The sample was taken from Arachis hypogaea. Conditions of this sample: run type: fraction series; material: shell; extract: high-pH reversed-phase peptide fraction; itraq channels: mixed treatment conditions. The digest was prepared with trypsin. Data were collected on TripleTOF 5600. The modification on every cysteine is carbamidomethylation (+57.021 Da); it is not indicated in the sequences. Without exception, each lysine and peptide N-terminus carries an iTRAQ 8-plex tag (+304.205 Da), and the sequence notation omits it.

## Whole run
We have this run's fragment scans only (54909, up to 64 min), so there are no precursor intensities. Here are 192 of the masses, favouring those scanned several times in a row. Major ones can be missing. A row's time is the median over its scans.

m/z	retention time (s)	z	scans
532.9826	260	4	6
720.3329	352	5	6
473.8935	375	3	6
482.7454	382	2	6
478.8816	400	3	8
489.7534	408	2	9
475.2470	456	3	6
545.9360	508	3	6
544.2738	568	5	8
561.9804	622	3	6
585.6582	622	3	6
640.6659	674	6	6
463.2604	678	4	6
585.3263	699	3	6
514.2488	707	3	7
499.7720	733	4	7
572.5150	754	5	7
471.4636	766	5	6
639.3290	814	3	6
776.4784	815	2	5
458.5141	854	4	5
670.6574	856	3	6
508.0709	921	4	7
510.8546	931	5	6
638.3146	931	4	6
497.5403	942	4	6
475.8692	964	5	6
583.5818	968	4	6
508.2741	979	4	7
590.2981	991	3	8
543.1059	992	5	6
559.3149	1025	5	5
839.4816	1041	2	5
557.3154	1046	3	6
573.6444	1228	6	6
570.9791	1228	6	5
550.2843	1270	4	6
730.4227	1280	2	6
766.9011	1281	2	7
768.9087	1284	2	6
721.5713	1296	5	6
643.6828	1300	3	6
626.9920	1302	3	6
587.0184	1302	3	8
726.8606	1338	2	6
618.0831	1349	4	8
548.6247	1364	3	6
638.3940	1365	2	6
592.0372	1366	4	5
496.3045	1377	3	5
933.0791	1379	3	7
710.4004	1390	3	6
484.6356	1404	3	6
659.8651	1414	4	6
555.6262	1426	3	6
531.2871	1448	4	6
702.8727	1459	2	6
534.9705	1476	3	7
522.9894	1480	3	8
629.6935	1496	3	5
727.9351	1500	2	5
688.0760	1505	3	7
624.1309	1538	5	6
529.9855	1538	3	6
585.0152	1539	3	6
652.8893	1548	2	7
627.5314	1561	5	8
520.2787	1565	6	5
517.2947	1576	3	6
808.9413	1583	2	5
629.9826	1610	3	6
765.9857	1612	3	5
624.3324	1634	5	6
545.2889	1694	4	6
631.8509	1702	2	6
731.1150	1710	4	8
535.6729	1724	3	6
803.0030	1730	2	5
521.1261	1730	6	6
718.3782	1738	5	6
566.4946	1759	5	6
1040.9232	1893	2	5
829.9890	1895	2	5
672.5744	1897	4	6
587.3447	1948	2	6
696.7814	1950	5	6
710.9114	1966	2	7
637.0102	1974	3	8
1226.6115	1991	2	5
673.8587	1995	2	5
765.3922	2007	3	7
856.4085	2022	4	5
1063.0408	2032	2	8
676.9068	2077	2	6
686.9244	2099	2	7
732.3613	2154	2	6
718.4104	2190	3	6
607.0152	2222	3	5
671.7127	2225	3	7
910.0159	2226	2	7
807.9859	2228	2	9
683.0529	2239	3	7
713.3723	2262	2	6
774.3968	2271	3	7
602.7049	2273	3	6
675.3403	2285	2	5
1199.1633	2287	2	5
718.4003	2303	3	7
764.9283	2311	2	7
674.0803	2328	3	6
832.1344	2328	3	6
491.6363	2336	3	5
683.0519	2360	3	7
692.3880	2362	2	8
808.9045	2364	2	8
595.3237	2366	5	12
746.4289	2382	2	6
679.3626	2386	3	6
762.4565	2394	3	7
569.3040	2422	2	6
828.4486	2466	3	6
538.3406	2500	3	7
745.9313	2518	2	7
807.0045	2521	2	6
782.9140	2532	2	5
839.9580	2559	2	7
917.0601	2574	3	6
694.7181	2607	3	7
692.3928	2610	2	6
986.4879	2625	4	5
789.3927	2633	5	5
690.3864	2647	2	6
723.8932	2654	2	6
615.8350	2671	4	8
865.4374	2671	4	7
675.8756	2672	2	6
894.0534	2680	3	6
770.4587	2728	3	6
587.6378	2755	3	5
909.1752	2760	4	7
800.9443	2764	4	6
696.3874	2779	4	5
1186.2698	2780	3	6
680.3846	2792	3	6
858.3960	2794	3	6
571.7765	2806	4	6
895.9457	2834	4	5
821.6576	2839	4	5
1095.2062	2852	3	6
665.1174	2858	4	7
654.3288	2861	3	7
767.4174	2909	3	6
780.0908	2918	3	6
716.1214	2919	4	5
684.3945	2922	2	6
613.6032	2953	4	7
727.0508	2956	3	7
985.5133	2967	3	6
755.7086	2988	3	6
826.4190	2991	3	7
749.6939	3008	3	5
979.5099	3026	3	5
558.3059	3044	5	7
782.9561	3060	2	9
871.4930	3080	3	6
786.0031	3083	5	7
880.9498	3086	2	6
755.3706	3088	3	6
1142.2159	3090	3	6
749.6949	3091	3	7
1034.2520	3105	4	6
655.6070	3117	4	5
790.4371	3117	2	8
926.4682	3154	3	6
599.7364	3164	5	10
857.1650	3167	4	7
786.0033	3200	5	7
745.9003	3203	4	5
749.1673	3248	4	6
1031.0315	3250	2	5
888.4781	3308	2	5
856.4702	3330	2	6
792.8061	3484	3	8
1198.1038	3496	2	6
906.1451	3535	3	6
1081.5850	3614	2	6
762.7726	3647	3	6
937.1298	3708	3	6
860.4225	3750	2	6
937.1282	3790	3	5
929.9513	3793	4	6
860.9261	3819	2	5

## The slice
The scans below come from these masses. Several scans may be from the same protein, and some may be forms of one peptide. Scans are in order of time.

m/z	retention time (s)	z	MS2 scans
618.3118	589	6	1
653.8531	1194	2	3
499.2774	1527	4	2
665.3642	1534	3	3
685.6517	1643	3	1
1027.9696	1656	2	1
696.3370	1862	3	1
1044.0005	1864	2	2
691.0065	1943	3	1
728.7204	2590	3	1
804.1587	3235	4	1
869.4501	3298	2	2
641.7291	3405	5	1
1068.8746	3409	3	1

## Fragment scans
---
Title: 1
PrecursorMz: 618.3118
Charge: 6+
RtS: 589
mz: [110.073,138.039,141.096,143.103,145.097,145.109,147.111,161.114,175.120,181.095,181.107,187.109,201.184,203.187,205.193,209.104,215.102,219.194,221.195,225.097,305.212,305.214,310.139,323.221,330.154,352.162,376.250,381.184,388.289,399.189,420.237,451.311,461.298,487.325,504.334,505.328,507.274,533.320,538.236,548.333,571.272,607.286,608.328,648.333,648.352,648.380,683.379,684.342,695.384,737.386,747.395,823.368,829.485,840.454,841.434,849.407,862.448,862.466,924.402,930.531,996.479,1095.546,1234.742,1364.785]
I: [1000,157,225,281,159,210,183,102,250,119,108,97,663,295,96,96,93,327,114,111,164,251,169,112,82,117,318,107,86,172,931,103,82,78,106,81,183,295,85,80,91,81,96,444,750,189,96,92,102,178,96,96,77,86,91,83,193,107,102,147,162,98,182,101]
First choice: DLDVDAKPTEAAHSETPSHVDADKDE
Confidence in the match: highly likely, 90%
Close rivals: none
Protein: DNA mismatch repair protein MSH3 (Ahy_A09g042475, A0A445BG06)
Matched peaks:
- H immonium, 110.073
- b(1), 420.237
- b(3), 648.352
- b(2), 533.320
- b(5), 862.448
- int. PTEA, 399.189
- cleaved tag, 305.212
- y(6), 996.479
- int. HVD, 352.162
- y(3), 695.384
- y(7), 1095.546
- a(2), 505.328
- int. PTEAAH, 607.286

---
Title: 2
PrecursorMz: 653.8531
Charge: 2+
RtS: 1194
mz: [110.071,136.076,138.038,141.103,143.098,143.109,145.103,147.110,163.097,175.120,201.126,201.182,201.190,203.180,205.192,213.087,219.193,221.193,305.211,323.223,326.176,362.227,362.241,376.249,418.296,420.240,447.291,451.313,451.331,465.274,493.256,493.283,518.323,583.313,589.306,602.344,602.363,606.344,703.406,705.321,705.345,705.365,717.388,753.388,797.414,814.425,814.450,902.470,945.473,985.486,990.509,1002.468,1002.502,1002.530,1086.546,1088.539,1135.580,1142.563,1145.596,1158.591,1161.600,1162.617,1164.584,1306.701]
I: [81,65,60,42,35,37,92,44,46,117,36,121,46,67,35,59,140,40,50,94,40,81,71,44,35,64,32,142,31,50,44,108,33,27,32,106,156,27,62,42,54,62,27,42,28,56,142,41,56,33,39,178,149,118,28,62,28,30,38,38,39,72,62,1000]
First choice: GMPDLNSLR
Confidence in the match: more likely than not, 70%
Close rivals: none
Protein: Ubiquitin domain-containing protein (Ahy_Scaffold1g107194, A0A444WUT7), if the peptide is right
Matched peaks:
- prec, 1306.701
- y(5), 602.363
- b(7)-NH3, 1002.502
- y(7), 814.450
- y(1), 175.120
- b(2), 493.283
- b(1), 362.227
- y(8), 945.473
- b(4), 705.345
- cleaved tag, 305.211
- a(2), 465.274
- y(7)-NH3, 797.414
- y(6), 717.388

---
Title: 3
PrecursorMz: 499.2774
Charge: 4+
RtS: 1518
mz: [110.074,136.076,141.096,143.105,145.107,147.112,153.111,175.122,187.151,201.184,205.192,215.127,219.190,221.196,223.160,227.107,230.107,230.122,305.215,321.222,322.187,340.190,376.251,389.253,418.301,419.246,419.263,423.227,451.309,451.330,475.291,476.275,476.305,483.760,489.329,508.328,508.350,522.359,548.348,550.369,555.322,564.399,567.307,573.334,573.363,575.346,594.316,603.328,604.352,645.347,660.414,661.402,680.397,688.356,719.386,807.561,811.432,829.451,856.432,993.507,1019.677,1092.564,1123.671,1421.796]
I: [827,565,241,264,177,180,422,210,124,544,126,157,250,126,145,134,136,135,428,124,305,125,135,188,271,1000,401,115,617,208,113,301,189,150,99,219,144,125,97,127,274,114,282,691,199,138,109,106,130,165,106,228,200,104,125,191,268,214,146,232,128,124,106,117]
First choice: NPELAHILNDPSTLR
Confidence in the match: almost certain, 99%
Close rivals: none
Protein: Ubiquitin domain-containing protein (Ahy_Scaffold1g107194, A0A444WUT7)
Matched peaks:
- H immonium, 110.074
- y(5), 573.334
- b(1), 419.263
- int. LAH, 322.187
- y(4), 476.275
- y(5)-H2O, 555.322
- y(1), 175.122
- y(3), 389.253
- b(3), 645.347
- b(6)(2+), 483.760
- b(10), 1421.796
- y(6), 688.356

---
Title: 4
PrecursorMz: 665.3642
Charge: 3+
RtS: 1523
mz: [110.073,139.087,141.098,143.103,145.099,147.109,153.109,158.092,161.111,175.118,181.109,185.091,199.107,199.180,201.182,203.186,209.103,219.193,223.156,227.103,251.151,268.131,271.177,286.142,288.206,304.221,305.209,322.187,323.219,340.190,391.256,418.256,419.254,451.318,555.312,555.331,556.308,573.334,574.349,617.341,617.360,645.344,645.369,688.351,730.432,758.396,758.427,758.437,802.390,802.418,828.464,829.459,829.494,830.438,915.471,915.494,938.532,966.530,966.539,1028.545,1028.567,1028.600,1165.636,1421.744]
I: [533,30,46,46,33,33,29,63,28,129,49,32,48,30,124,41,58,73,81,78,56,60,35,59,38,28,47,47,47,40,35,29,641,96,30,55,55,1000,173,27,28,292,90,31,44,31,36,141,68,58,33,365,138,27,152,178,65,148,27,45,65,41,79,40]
Same neutral mass as scan 3, at another charge and at about the same time. Recurring here: scan 3's b(1), b(3), y(1), y(5) and y(6).
First choice: NPELAHILNDPSTLR
Confidence in the match: almost certain, 99%
Close rivals: none
Protein: Ubiquitin domain-containing protein (Ahy_Scaffold1g107194, A0A444WUT7)
Matched peaks:
- y(5), 573.334
- b(1), 419.254
- H immonium, 110.073
- b(5), 829.459
- b(3), 645.344
- y(8), 915.494
- b(6), 966.530
- b(4), 758.437
- y(1), 175.118
- b(9)-NH3(2+), 645.369
- int. HI-CO, 223.156
- y(10), 1165.636
- int. PE, 227.103
- y(9), 1028.567
- a(6), 938.532
- y(1)-NH3, 158.092
- y(7), 802.418
- int. AH, 209.103
- int. HI, 251.151
- y(5)-H2O, 555.331
- y(5)-NH3, 556.308
- int. AH-CO, 181.109
- int. PE-CO, 199.107
- cleaved tag, 305.209
- int. LAH, 322.187
- b(10), 1421.744
- y(2), 288.206
- y(2)-NH3, 271.177
- a(1), 391.256
- int. PS, 185.091
- y(6), 688.351
- a(3), 617.360

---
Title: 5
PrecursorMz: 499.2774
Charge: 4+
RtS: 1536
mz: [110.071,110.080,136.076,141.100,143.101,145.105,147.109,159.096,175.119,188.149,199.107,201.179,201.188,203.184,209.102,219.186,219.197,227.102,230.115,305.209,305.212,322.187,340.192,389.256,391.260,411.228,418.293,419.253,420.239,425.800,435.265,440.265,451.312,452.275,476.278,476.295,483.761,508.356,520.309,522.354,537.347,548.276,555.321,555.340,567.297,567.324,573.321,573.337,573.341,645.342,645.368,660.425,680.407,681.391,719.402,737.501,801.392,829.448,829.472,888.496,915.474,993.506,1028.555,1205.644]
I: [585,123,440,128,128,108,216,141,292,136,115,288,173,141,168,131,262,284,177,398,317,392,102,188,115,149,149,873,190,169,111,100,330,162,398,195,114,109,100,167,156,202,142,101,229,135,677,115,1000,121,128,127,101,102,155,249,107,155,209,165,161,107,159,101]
The same precursor as scan 3 and at about the same time. The peaks in common include scan 3's b(1), b(3), b(6)(2+), y(1), y(3), y(4) and y(5).
First choice: NPELAHILNDPSTLR
Confidence in the match: almost certain, 99%
Close rivals: none
Protein: Ubiquitin domain-containing protein (Ahy_Scaffold1g107194, A0A444WUT7)
Matched peaks:
- b(1), 419.253
- H immonium, 110.071
- cleaved tag, 305.209
- y(4), 476.278
- int. LAH, 322.187
- y(1), 175.119
- b(5), 829.472
- int. PELAH, 548.276
- y(3), 389.256
- y(8), 915.474
- y(9), 1028.555
- y(5)-H2O, 555.321
- b(9)-NH3(2+), 645.368
- b(3), 645.342
- a(1), 391.260
- y(5), 573.337
- b(6)(2+), 483.761
- int. LAHI, 435.265

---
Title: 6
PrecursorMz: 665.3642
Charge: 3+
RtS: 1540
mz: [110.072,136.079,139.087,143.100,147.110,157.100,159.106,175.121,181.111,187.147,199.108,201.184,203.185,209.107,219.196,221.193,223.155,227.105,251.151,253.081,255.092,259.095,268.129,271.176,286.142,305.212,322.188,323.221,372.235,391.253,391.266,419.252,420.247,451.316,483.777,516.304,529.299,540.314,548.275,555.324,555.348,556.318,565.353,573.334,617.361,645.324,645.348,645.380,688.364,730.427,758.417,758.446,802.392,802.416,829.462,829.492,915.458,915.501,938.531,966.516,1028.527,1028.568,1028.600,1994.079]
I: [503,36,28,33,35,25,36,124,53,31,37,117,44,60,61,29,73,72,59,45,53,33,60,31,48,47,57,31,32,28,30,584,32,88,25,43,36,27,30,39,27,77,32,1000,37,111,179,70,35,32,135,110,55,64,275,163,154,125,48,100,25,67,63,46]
Same precursor as scan 4 and at about the same time. Shared peaks include that scan's b(5), b(6), y(1), y(5), y(6), y(7), y(8) and y(9).
First choice: NPELAHILNDPSTLR
Confidence in the match: almost certain, 99%
Close rivals: none
Protein: Ubiquitin domain-containing protein (Ahy_Scaffold1g107194, A0A444WUT7)
Matched peaks:
- y(5), 573.334
- b(1), 419.252
- H immonium, 110.072
- b(5), 829.462
- b(3), 645.348
- y(8), 915.501
- y(1), 175.121
- b(4), 758.446
- b(6), 966.516
- y(5)-NH3, 556.318
- int. HI-CO, 223.155
- y(9), 1028.568
- y(7), 802.416
- int. PST-H2O, 268.129
- int. HI, 251.151
- int. LAH, 322.188
- int. PST, 286.142
- a(6), 938.531
- cleaved tag, 305.212
- b(2), 516.304
- y(5)-H2O, 555.324
- a(3), 617.361
- y(6), 688.364
- y(2)-NH3, 271.176
- a(1), 391.266
- b(7)(2+), 540.314
- b(6)(2+), 483.777

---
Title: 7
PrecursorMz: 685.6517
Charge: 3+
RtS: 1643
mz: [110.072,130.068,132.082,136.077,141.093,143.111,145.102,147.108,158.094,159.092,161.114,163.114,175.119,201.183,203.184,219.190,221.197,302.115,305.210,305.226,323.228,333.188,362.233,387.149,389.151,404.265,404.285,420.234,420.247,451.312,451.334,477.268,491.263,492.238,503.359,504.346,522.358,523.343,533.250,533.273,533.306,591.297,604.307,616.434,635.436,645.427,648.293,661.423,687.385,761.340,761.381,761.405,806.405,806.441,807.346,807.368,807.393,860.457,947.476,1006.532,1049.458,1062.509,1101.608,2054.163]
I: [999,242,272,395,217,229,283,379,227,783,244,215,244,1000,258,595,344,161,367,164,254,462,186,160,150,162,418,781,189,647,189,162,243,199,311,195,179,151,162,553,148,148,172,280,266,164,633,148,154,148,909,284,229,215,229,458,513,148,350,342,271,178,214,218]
First choice: N(deam)GNTDWDSVIDAEASR
Confidence in the match: almost certain, 99%
Close rivals: none
Protein: Lil3 protein (Ahy_Scaffold1g107066, A0A444WUB3)
Matched peaks:
- y(7), 761.381
- W immonium, 159.092
- b(1), 420.234
- y(6), 648.293
- y(5), 533.273
- y(3), 333.188
- b(5), 807.368
- cleaved tag, 305.210
- y(9), 947.476
- y(1), 175.119
- y(1)-NH3, 158.094
- y(10), 1062.509
- b(2), 477.268
- int. DAEA, 387.149
- b(3), 591.297
- y(8), 860.457

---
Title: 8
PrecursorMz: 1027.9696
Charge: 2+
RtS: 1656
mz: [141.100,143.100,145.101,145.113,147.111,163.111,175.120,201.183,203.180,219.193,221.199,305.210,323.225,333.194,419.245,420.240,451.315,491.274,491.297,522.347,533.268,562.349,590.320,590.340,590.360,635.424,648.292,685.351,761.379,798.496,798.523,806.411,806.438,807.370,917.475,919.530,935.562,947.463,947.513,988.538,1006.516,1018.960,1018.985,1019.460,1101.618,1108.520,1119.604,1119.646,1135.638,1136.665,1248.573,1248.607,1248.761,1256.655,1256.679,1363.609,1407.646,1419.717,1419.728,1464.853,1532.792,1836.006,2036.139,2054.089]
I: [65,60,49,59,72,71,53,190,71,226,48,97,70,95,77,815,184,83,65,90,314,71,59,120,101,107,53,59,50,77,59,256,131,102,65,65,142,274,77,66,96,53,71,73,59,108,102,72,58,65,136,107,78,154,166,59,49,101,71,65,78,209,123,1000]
The same neutral mass as scan 7, at another charge and at about the same time. Recurring here: that scan's b(1), b(5), y(1), y(3), y(5), y(6), y(7) and y(9).
First choice: N(deam)GNTDWDSVIDAEASR
Confidence in the match: almost certain, 98%
Close rivals: none
Protein: Lil3 protein (Ahy_Scaffold1g107066, A0A444WUB3)
Matched peaks:
- b(1), 420.240
- y(5), 533.268
- y(9), 947.463
- y(11), 1248.573
- b(5), 807.370
- cleaved tag, 305.210
- y(3), 333.194
- prec-NH3(2+), 1019.460
- prec-H2O(2+), 1018.985
- y(12), 1363.609
- y(6), 648.292
- y(1), 175.120
- y(7), 761.379
- b(10), 1407.646

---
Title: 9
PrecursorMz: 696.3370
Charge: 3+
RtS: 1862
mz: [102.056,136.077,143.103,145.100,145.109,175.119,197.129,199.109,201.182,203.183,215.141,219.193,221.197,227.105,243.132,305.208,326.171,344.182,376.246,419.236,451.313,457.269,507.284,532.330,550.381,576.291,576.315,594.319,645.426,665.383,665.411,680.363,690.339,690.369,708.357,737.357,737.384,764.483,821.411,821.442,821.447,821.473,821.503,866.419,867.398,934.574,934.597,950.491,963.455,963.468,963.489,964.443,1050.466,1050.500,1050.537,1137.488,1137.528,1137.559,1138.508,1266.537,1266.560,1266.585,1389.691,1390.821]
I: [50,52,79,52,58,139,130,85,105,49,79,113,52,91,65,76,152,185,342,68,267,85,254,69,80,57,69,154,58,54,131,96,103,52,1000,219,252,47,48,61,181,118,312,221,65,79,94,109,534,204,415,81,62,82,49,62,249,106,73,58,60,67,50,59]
First choice: AMSNIESSPEGFNMLR
Confidence in the match: almost certain, 99%
Close rivals: none
Protein: Ubiquitin domain-containing protein (Ahy_Scaffold1g107194, A0A444WUT7)
Matched peaks:
- b(4), 708.357
- b(1), 376.246
- b(2), 507.284
- y(6), 737.384
- y(10), 1137.528
- y(7), 866.419
- y(8), 963.468
- b(5), 821.447
- b(3), 594.319
- y(1), 175.119
- b(6), 950.491
- y(12)(2+), 690.339
- y(5), 680.363
- y(9), 1050.500
- int. IE-CO, 215.141
- b(3)-H2O, 576.315
- y(3), 419.236
- y(11), 1266.585
- int. IE, 243.132
- E immonium, 102.056

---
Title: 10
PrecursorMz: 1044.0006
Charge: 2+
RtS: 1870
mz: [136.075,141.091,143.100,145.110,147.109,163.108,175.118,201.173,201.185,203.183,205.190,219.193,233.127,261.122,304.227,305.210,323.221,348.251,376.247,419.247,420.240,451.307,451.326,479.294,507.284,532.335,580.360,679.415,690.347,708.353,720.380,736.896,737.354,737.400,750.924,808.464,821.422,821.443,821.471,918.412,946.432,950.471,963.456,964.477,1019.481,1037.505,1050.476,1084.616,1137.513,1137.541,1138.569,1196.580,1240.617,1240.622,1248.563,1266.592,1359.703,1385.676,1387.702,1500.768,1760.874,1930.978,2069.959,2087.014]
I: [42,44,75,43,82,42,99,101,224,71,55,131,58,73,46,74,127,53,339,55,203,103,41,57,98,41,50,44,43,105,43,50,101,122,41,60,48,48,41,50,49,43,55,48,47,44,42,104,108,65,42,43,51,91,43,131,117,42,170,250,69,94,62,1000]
Same neutral mass as scan 9, at another charge and at about the same time. Shared peaks include that scan's b(5), b(6), y(1), y(3), y(8), y(10), y(11) and y(12)(2+).
First choice: AMSNIESSPEGFNMLR
Confidence in the match: almost certain, 99%
Close rivals: none
Protein: Ubiquitin domain-containing protein (Ahy_Scaffold1g107194, A0A444WUT7)
Matched peaks:
- prec, 2087.014
- b(1), 376.247
- y(11), 1266.592
- b(4), 708.353
- y(1), 175.118
- b(2), 507.284
- cleaved tag, 305.210
- y(10), 1137.541
- a(2), 479.294
- y(3), 419.247
- y(8), 963.456
- a(1), 348.251
- y(8)-NH3, 946.432
- b(5), 821.443
- b(7), 1037.505
- y(12)(2+), 690.347
- y(11)-H2O, 1248.563
- b(6), 950.471
- y(9), 1050.476

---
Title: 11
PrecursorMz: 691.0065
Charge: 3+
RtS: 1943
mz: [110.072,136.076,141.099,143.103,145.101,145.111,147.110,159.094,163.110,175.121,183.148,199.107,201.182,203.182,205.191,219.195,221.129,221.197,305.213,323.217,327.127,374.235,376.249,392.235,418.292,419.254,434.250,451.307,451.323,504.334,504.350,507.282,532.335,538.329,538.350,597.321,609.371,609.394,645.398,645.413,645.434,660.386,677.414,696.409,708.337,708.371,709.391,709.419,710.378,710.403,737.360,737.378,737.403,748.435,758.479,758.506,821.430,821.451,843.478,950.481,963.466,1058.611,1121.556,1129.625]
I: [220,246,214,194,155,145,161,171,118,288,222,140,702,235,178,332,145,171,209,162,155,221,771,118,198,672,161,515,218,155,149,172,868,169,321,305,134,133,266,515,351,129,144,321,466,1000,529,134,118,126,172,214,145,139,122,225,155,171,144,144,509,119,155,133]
First choice: AMSNIEASPEGFNMLR
Confidence in the match: almost certain, 99%
Close rivals: none
Protein: a variant or close relative of Ubiquitin domain-containing protein (Ahy_Scaffold1g107194, A0A444WUT7)
Matched peaks:
- b(4), 708.371
- b(1), 376.249
- y(8), 963.466
- y(1), 175.121
- y(6), 737.378
- cleaved tag, 305.213
- b(2), 507.282
- b(5), 821.451
- y(10), 1121.556
- b(6), 950.481

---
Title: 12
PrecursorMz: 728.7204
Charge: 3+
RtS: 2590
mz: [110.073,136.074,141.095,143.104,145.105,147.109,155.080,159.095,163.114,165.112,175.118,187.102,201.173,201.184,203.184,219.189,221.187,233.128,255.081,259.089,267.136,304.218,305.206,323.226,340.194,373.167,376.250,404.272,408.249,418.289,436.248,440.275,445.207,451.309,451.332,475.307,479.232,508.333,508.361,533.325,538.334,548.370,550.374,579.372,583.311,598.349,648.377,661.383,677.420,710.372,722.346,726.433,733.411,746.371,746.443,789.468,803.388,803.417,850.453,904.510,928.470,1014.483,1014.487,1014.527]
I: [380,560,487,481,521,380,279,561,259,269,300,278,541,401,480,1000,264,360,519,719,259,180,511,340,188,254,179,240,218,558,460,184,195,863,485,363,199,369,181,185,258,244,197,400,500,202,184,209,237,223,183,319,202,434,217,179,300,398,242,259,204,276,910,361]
First choice: MFYGPGGPYALFAGK
Confidence in the match: almost certain, 99%
Close rivals: none
Protein: DNA mismatch repair protein MSH3 (Ahy_A09g042475, A0A445BG06)
Matched peaks:
- b(7), 1014.487
- y(1), 451.309
- Y immonium, 136.074
- cleaved tag, 305.206
- b(2), 583.311
- b(1), 436.248
- b(3), 746.371
- y(3), 579.372
- y(2), 508.333
- y(4), 726.433
- b(4), 803.388
- a(1), 408.249

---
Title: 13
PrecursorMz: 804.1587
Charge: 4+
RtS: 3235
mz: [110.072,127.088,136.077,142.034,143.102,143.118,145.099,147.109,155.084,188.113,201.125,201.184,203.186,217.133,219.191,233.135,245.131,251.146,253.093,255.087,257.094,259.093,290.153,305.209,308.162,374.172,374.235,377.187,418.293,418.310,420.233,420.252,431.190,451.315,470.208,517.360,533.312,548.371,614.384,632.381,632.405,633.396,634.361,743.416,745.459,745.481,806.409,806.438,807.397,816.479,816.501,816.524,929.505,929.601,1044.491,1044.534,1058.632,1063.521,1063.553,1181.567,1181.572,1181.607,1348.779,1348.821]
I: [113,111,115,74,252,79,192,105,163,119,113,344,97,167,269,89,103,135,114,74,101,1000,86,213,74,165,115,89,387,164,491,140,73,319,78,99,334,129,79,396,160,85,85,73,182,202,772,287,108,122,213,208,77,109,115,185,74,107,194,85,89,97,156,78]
First choice: DLTGDISGLGPFEIEALHDWEYK
Confidence in the match: highly likely, 90%
Close rivals: none
Protein: DNA mismatch repair protein MSH3 (Ahy_A09g042475, A0A445BG06)
Matched peaks:
- b(5), 806.409
- b(1), 420.233
- b(2), 533.312
- y(1), 451.315
- cleaved tag, 305.209
- b(8), 1063.553
- y(5), 1044.534
- int. PFE, 374.172
- Y immonium, 136.077
- H immonium, 110.072
- y(6), 1181.607
- b(3), 634.361
- y(2), 614.384
- y(4), 929.505
- int. GPFE, 431.190
- y(3), 743.416

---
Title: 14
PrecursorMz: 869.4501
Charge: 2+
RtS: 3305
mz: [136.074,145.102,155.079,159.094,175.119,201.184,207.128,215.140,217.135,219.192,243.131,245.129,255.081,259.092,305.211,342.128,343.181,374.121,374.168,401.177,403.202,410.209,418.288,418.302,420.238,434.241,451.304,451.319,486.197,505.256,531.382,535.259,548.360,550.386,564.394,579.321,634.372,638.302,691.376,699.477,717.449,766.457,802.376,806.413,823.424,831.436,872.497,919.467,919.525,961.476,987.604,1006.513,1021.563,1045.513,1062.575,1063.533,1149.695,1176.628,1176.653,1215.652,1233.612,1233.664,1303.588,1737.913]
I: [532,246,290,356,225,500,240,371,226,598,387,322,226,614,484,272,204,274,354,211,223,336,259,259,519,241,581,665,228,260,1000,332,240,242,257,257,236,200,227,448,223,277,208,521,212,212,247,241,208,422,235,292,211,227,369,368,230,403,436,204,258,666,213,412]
First choice: DLTGDISGLGPFEL
Confidence in the match: less likely, 35%
Close rivals: DLTGDISGLGPFEI - less likely, 35%
Protein: DNA mismatch repair protein MSH3 (Ahy_A09g042475, A0A445BG06), if the peptide is right
Matched peaks, taking the likeliest candidate:
- b(10), 1233.664
- b(5), 806.413
- b(1), 420.238
- cleaved tag, 305.211
- b(9), 1176.653
- prec, 1737.913
- y(2)-H2O, 243.131
- y(4), 505.256
- b(3), 634.372
- b(10)-H2O, 1215.652

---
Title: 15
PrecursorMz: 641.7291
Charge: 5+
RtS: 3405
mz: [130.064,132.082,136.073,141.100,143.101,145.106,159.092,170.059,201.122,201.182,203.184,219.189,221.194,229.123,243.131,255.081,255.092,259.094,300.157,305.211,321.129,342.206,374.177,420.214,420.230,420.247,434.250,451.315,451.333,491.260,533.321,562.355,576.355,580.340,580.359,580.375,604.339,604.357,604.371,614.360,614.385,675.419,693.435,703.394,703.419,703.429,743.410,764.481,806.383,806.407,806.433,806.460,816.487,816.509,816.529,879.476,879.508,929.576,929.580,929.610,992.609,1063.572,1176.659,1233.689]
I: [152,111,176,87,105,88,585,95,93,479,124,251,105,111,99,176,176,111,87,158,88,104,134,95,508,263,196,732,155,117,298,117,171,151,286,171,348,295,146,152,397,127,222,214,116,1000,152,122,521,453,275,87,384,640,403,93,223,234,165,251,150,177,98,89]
First choice: DLTGDISGLGPFELEALQDWEYK
Confidence in the match: about even, 45%
Close rivals: DLTGDISGLGPFEIEALQDWEYK - about even, 45%
Protein: a variant or close relative of DNA mismatch repair protein MSH3 (Ahy_A09g042475, A0A445BG06)
Matched peaks, taking the likeliest candidate:
- y(1), 451.315
- W immonium, 159.092
- b(5), 806.407
- y(2), 614.385
- b(2), 533.321
- b(1), 420.247
- b(8), 1063.572
- Y immonium, 136.073
- cleaved tag, 305.211
- y(3), 743.410
- b(9), 1176.659
Apparently also in the isolation window: EGLVLLIDAIEK [z=3] - y(2) 580.359, b(4) 703.429, y(4) 764.481, b(5) 816.509, y(5) 879.508

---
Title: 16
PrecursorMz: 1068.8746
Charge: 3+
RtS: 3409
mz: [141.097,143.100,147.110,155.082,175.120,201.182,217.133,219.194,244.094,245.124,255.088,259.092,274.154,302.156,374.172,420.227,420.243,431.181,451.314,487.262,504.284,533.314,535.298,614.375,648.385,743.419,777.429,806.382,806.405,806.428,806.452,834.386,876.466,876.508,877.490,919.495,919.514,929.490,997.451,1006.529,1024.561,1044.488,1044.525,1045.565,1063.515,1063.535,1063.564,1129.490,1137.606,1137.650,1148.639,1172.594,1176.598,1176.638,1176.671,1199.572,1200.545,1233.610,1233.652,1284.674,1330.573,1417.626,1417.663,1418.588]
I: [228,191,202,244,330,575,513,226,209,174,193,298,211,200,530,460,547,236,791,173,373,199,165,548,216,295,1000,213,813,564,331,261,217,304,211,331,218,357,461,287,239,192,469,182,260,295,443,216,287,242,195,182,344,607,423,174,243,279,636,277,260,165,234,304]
First choice: DLTGDISGLGPFELEALQDWEYK
Confidence in the match: about even, 50%
Close rivals: DLTGDISGLGPFEIEALQDWEYK - about even, 50%
Protein: a variant or close relative of DNA mismatch repair protein MSH3 (Ahy_A09g042475, A0A445BG06)
Matched peaks, taking the likeliest candidate:
- y(1), 451.314
- b(10), 1233.652
- b(9), 1176.638
- b(5), 806.428
- y(2), 614.375
- b(1), 420.243
- int. PFE, 374.172
- y(5), 1044.525
- b(8), 1063.564
- y(4), 929.490
- b(6), 919.495
- y(3), 743.419
- b(7), 1006.529
- b(2), 533.314
- a(9), 1148.639
- y(6), 1172.594

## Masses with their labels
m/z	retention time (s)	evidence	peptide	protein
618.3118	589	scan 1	DLDVDAKPTEAAHSETPSHVDADKDE	DNA mismatch repair protein MSH3 (A0A445BG06)
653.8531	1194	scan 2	GMPDLNSLR (uncertain)	Ubiquitin domain-containing protein (A0A444WUT7), if the peptide is right
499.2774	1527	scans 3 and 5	NPELAHILNDPSTLR	Ubiquitin domain-containing protein (A0A444WUT7)
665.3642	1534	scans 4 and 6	NPELAHILNDPSTLR	Ubiquitin domain-containing protein (A0A444WUT7)
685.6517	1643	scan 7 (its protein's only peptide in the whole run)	N(deam)GNTDWDSVIDAEASR	Lil3 protein (A0A444WUB3) (rests on one peptide)
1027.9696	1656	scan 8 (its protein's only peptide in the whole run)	N(deam)GNTDWDSVIDAEASR	Lil3 protein (A0A444WUB3) (rests on one peptide)
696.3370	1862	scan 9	AMSNIESSPEGFNMLR	Ubiquitin domain-containing protein (A0A444WUT7)
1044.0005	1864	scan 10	AMSNIESSPEGFNMLR	Ubiquitin domain-containing protein (A0A444WUT7)
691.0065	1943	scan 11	AMSNIEASPEGFNMLR	a variant or close relative of Ubiquitin domain-containing protein (A0A444WUT7)
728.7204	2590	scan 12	MFYGPGGPYALFAGK	DNA mismatch repair protein MSH3 (A0A445BG06)
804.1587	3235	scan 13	DLTGDISGLGPFEIEALHDWEYK	DNA mismatch repair protein MSH3 (A0A445BG06)
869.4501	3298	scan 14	DLTGDISGLGPFEL (only a guess)	DNA mismatch repair protein MSH3 (A0A445BG06), if the peptide is right
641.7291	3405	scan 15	DLTGDISGLGPFELEALQDWEYK (I or L uncertain)	a variant or close relative of DNA mismatch repair protein MSH3 (A0A445BG06)
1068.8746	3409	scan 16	DLTGDISGLGPFELEALQDWEYK (I or L uncertain)	a variant or close relative of DNA mismatch repair protein MSH3 (A0A445BG06)

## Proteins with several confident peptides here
- Scans 1, 12, 13, 15 and 16: 4 peptides of DNA mismatch repair protein MSH3 (Ahy_A09g042475, A0A445BG06) or of its close relatives. Scan 14 may belong here too.
- Scans 3, 4, 5, 6, 9, 10 and 11: 3 peptides of Ubiquitin domain-containing protein (Ahy_Scaffold1g107194, A0A444WUT7) or of its close relatives. Scan 2 may belong here too.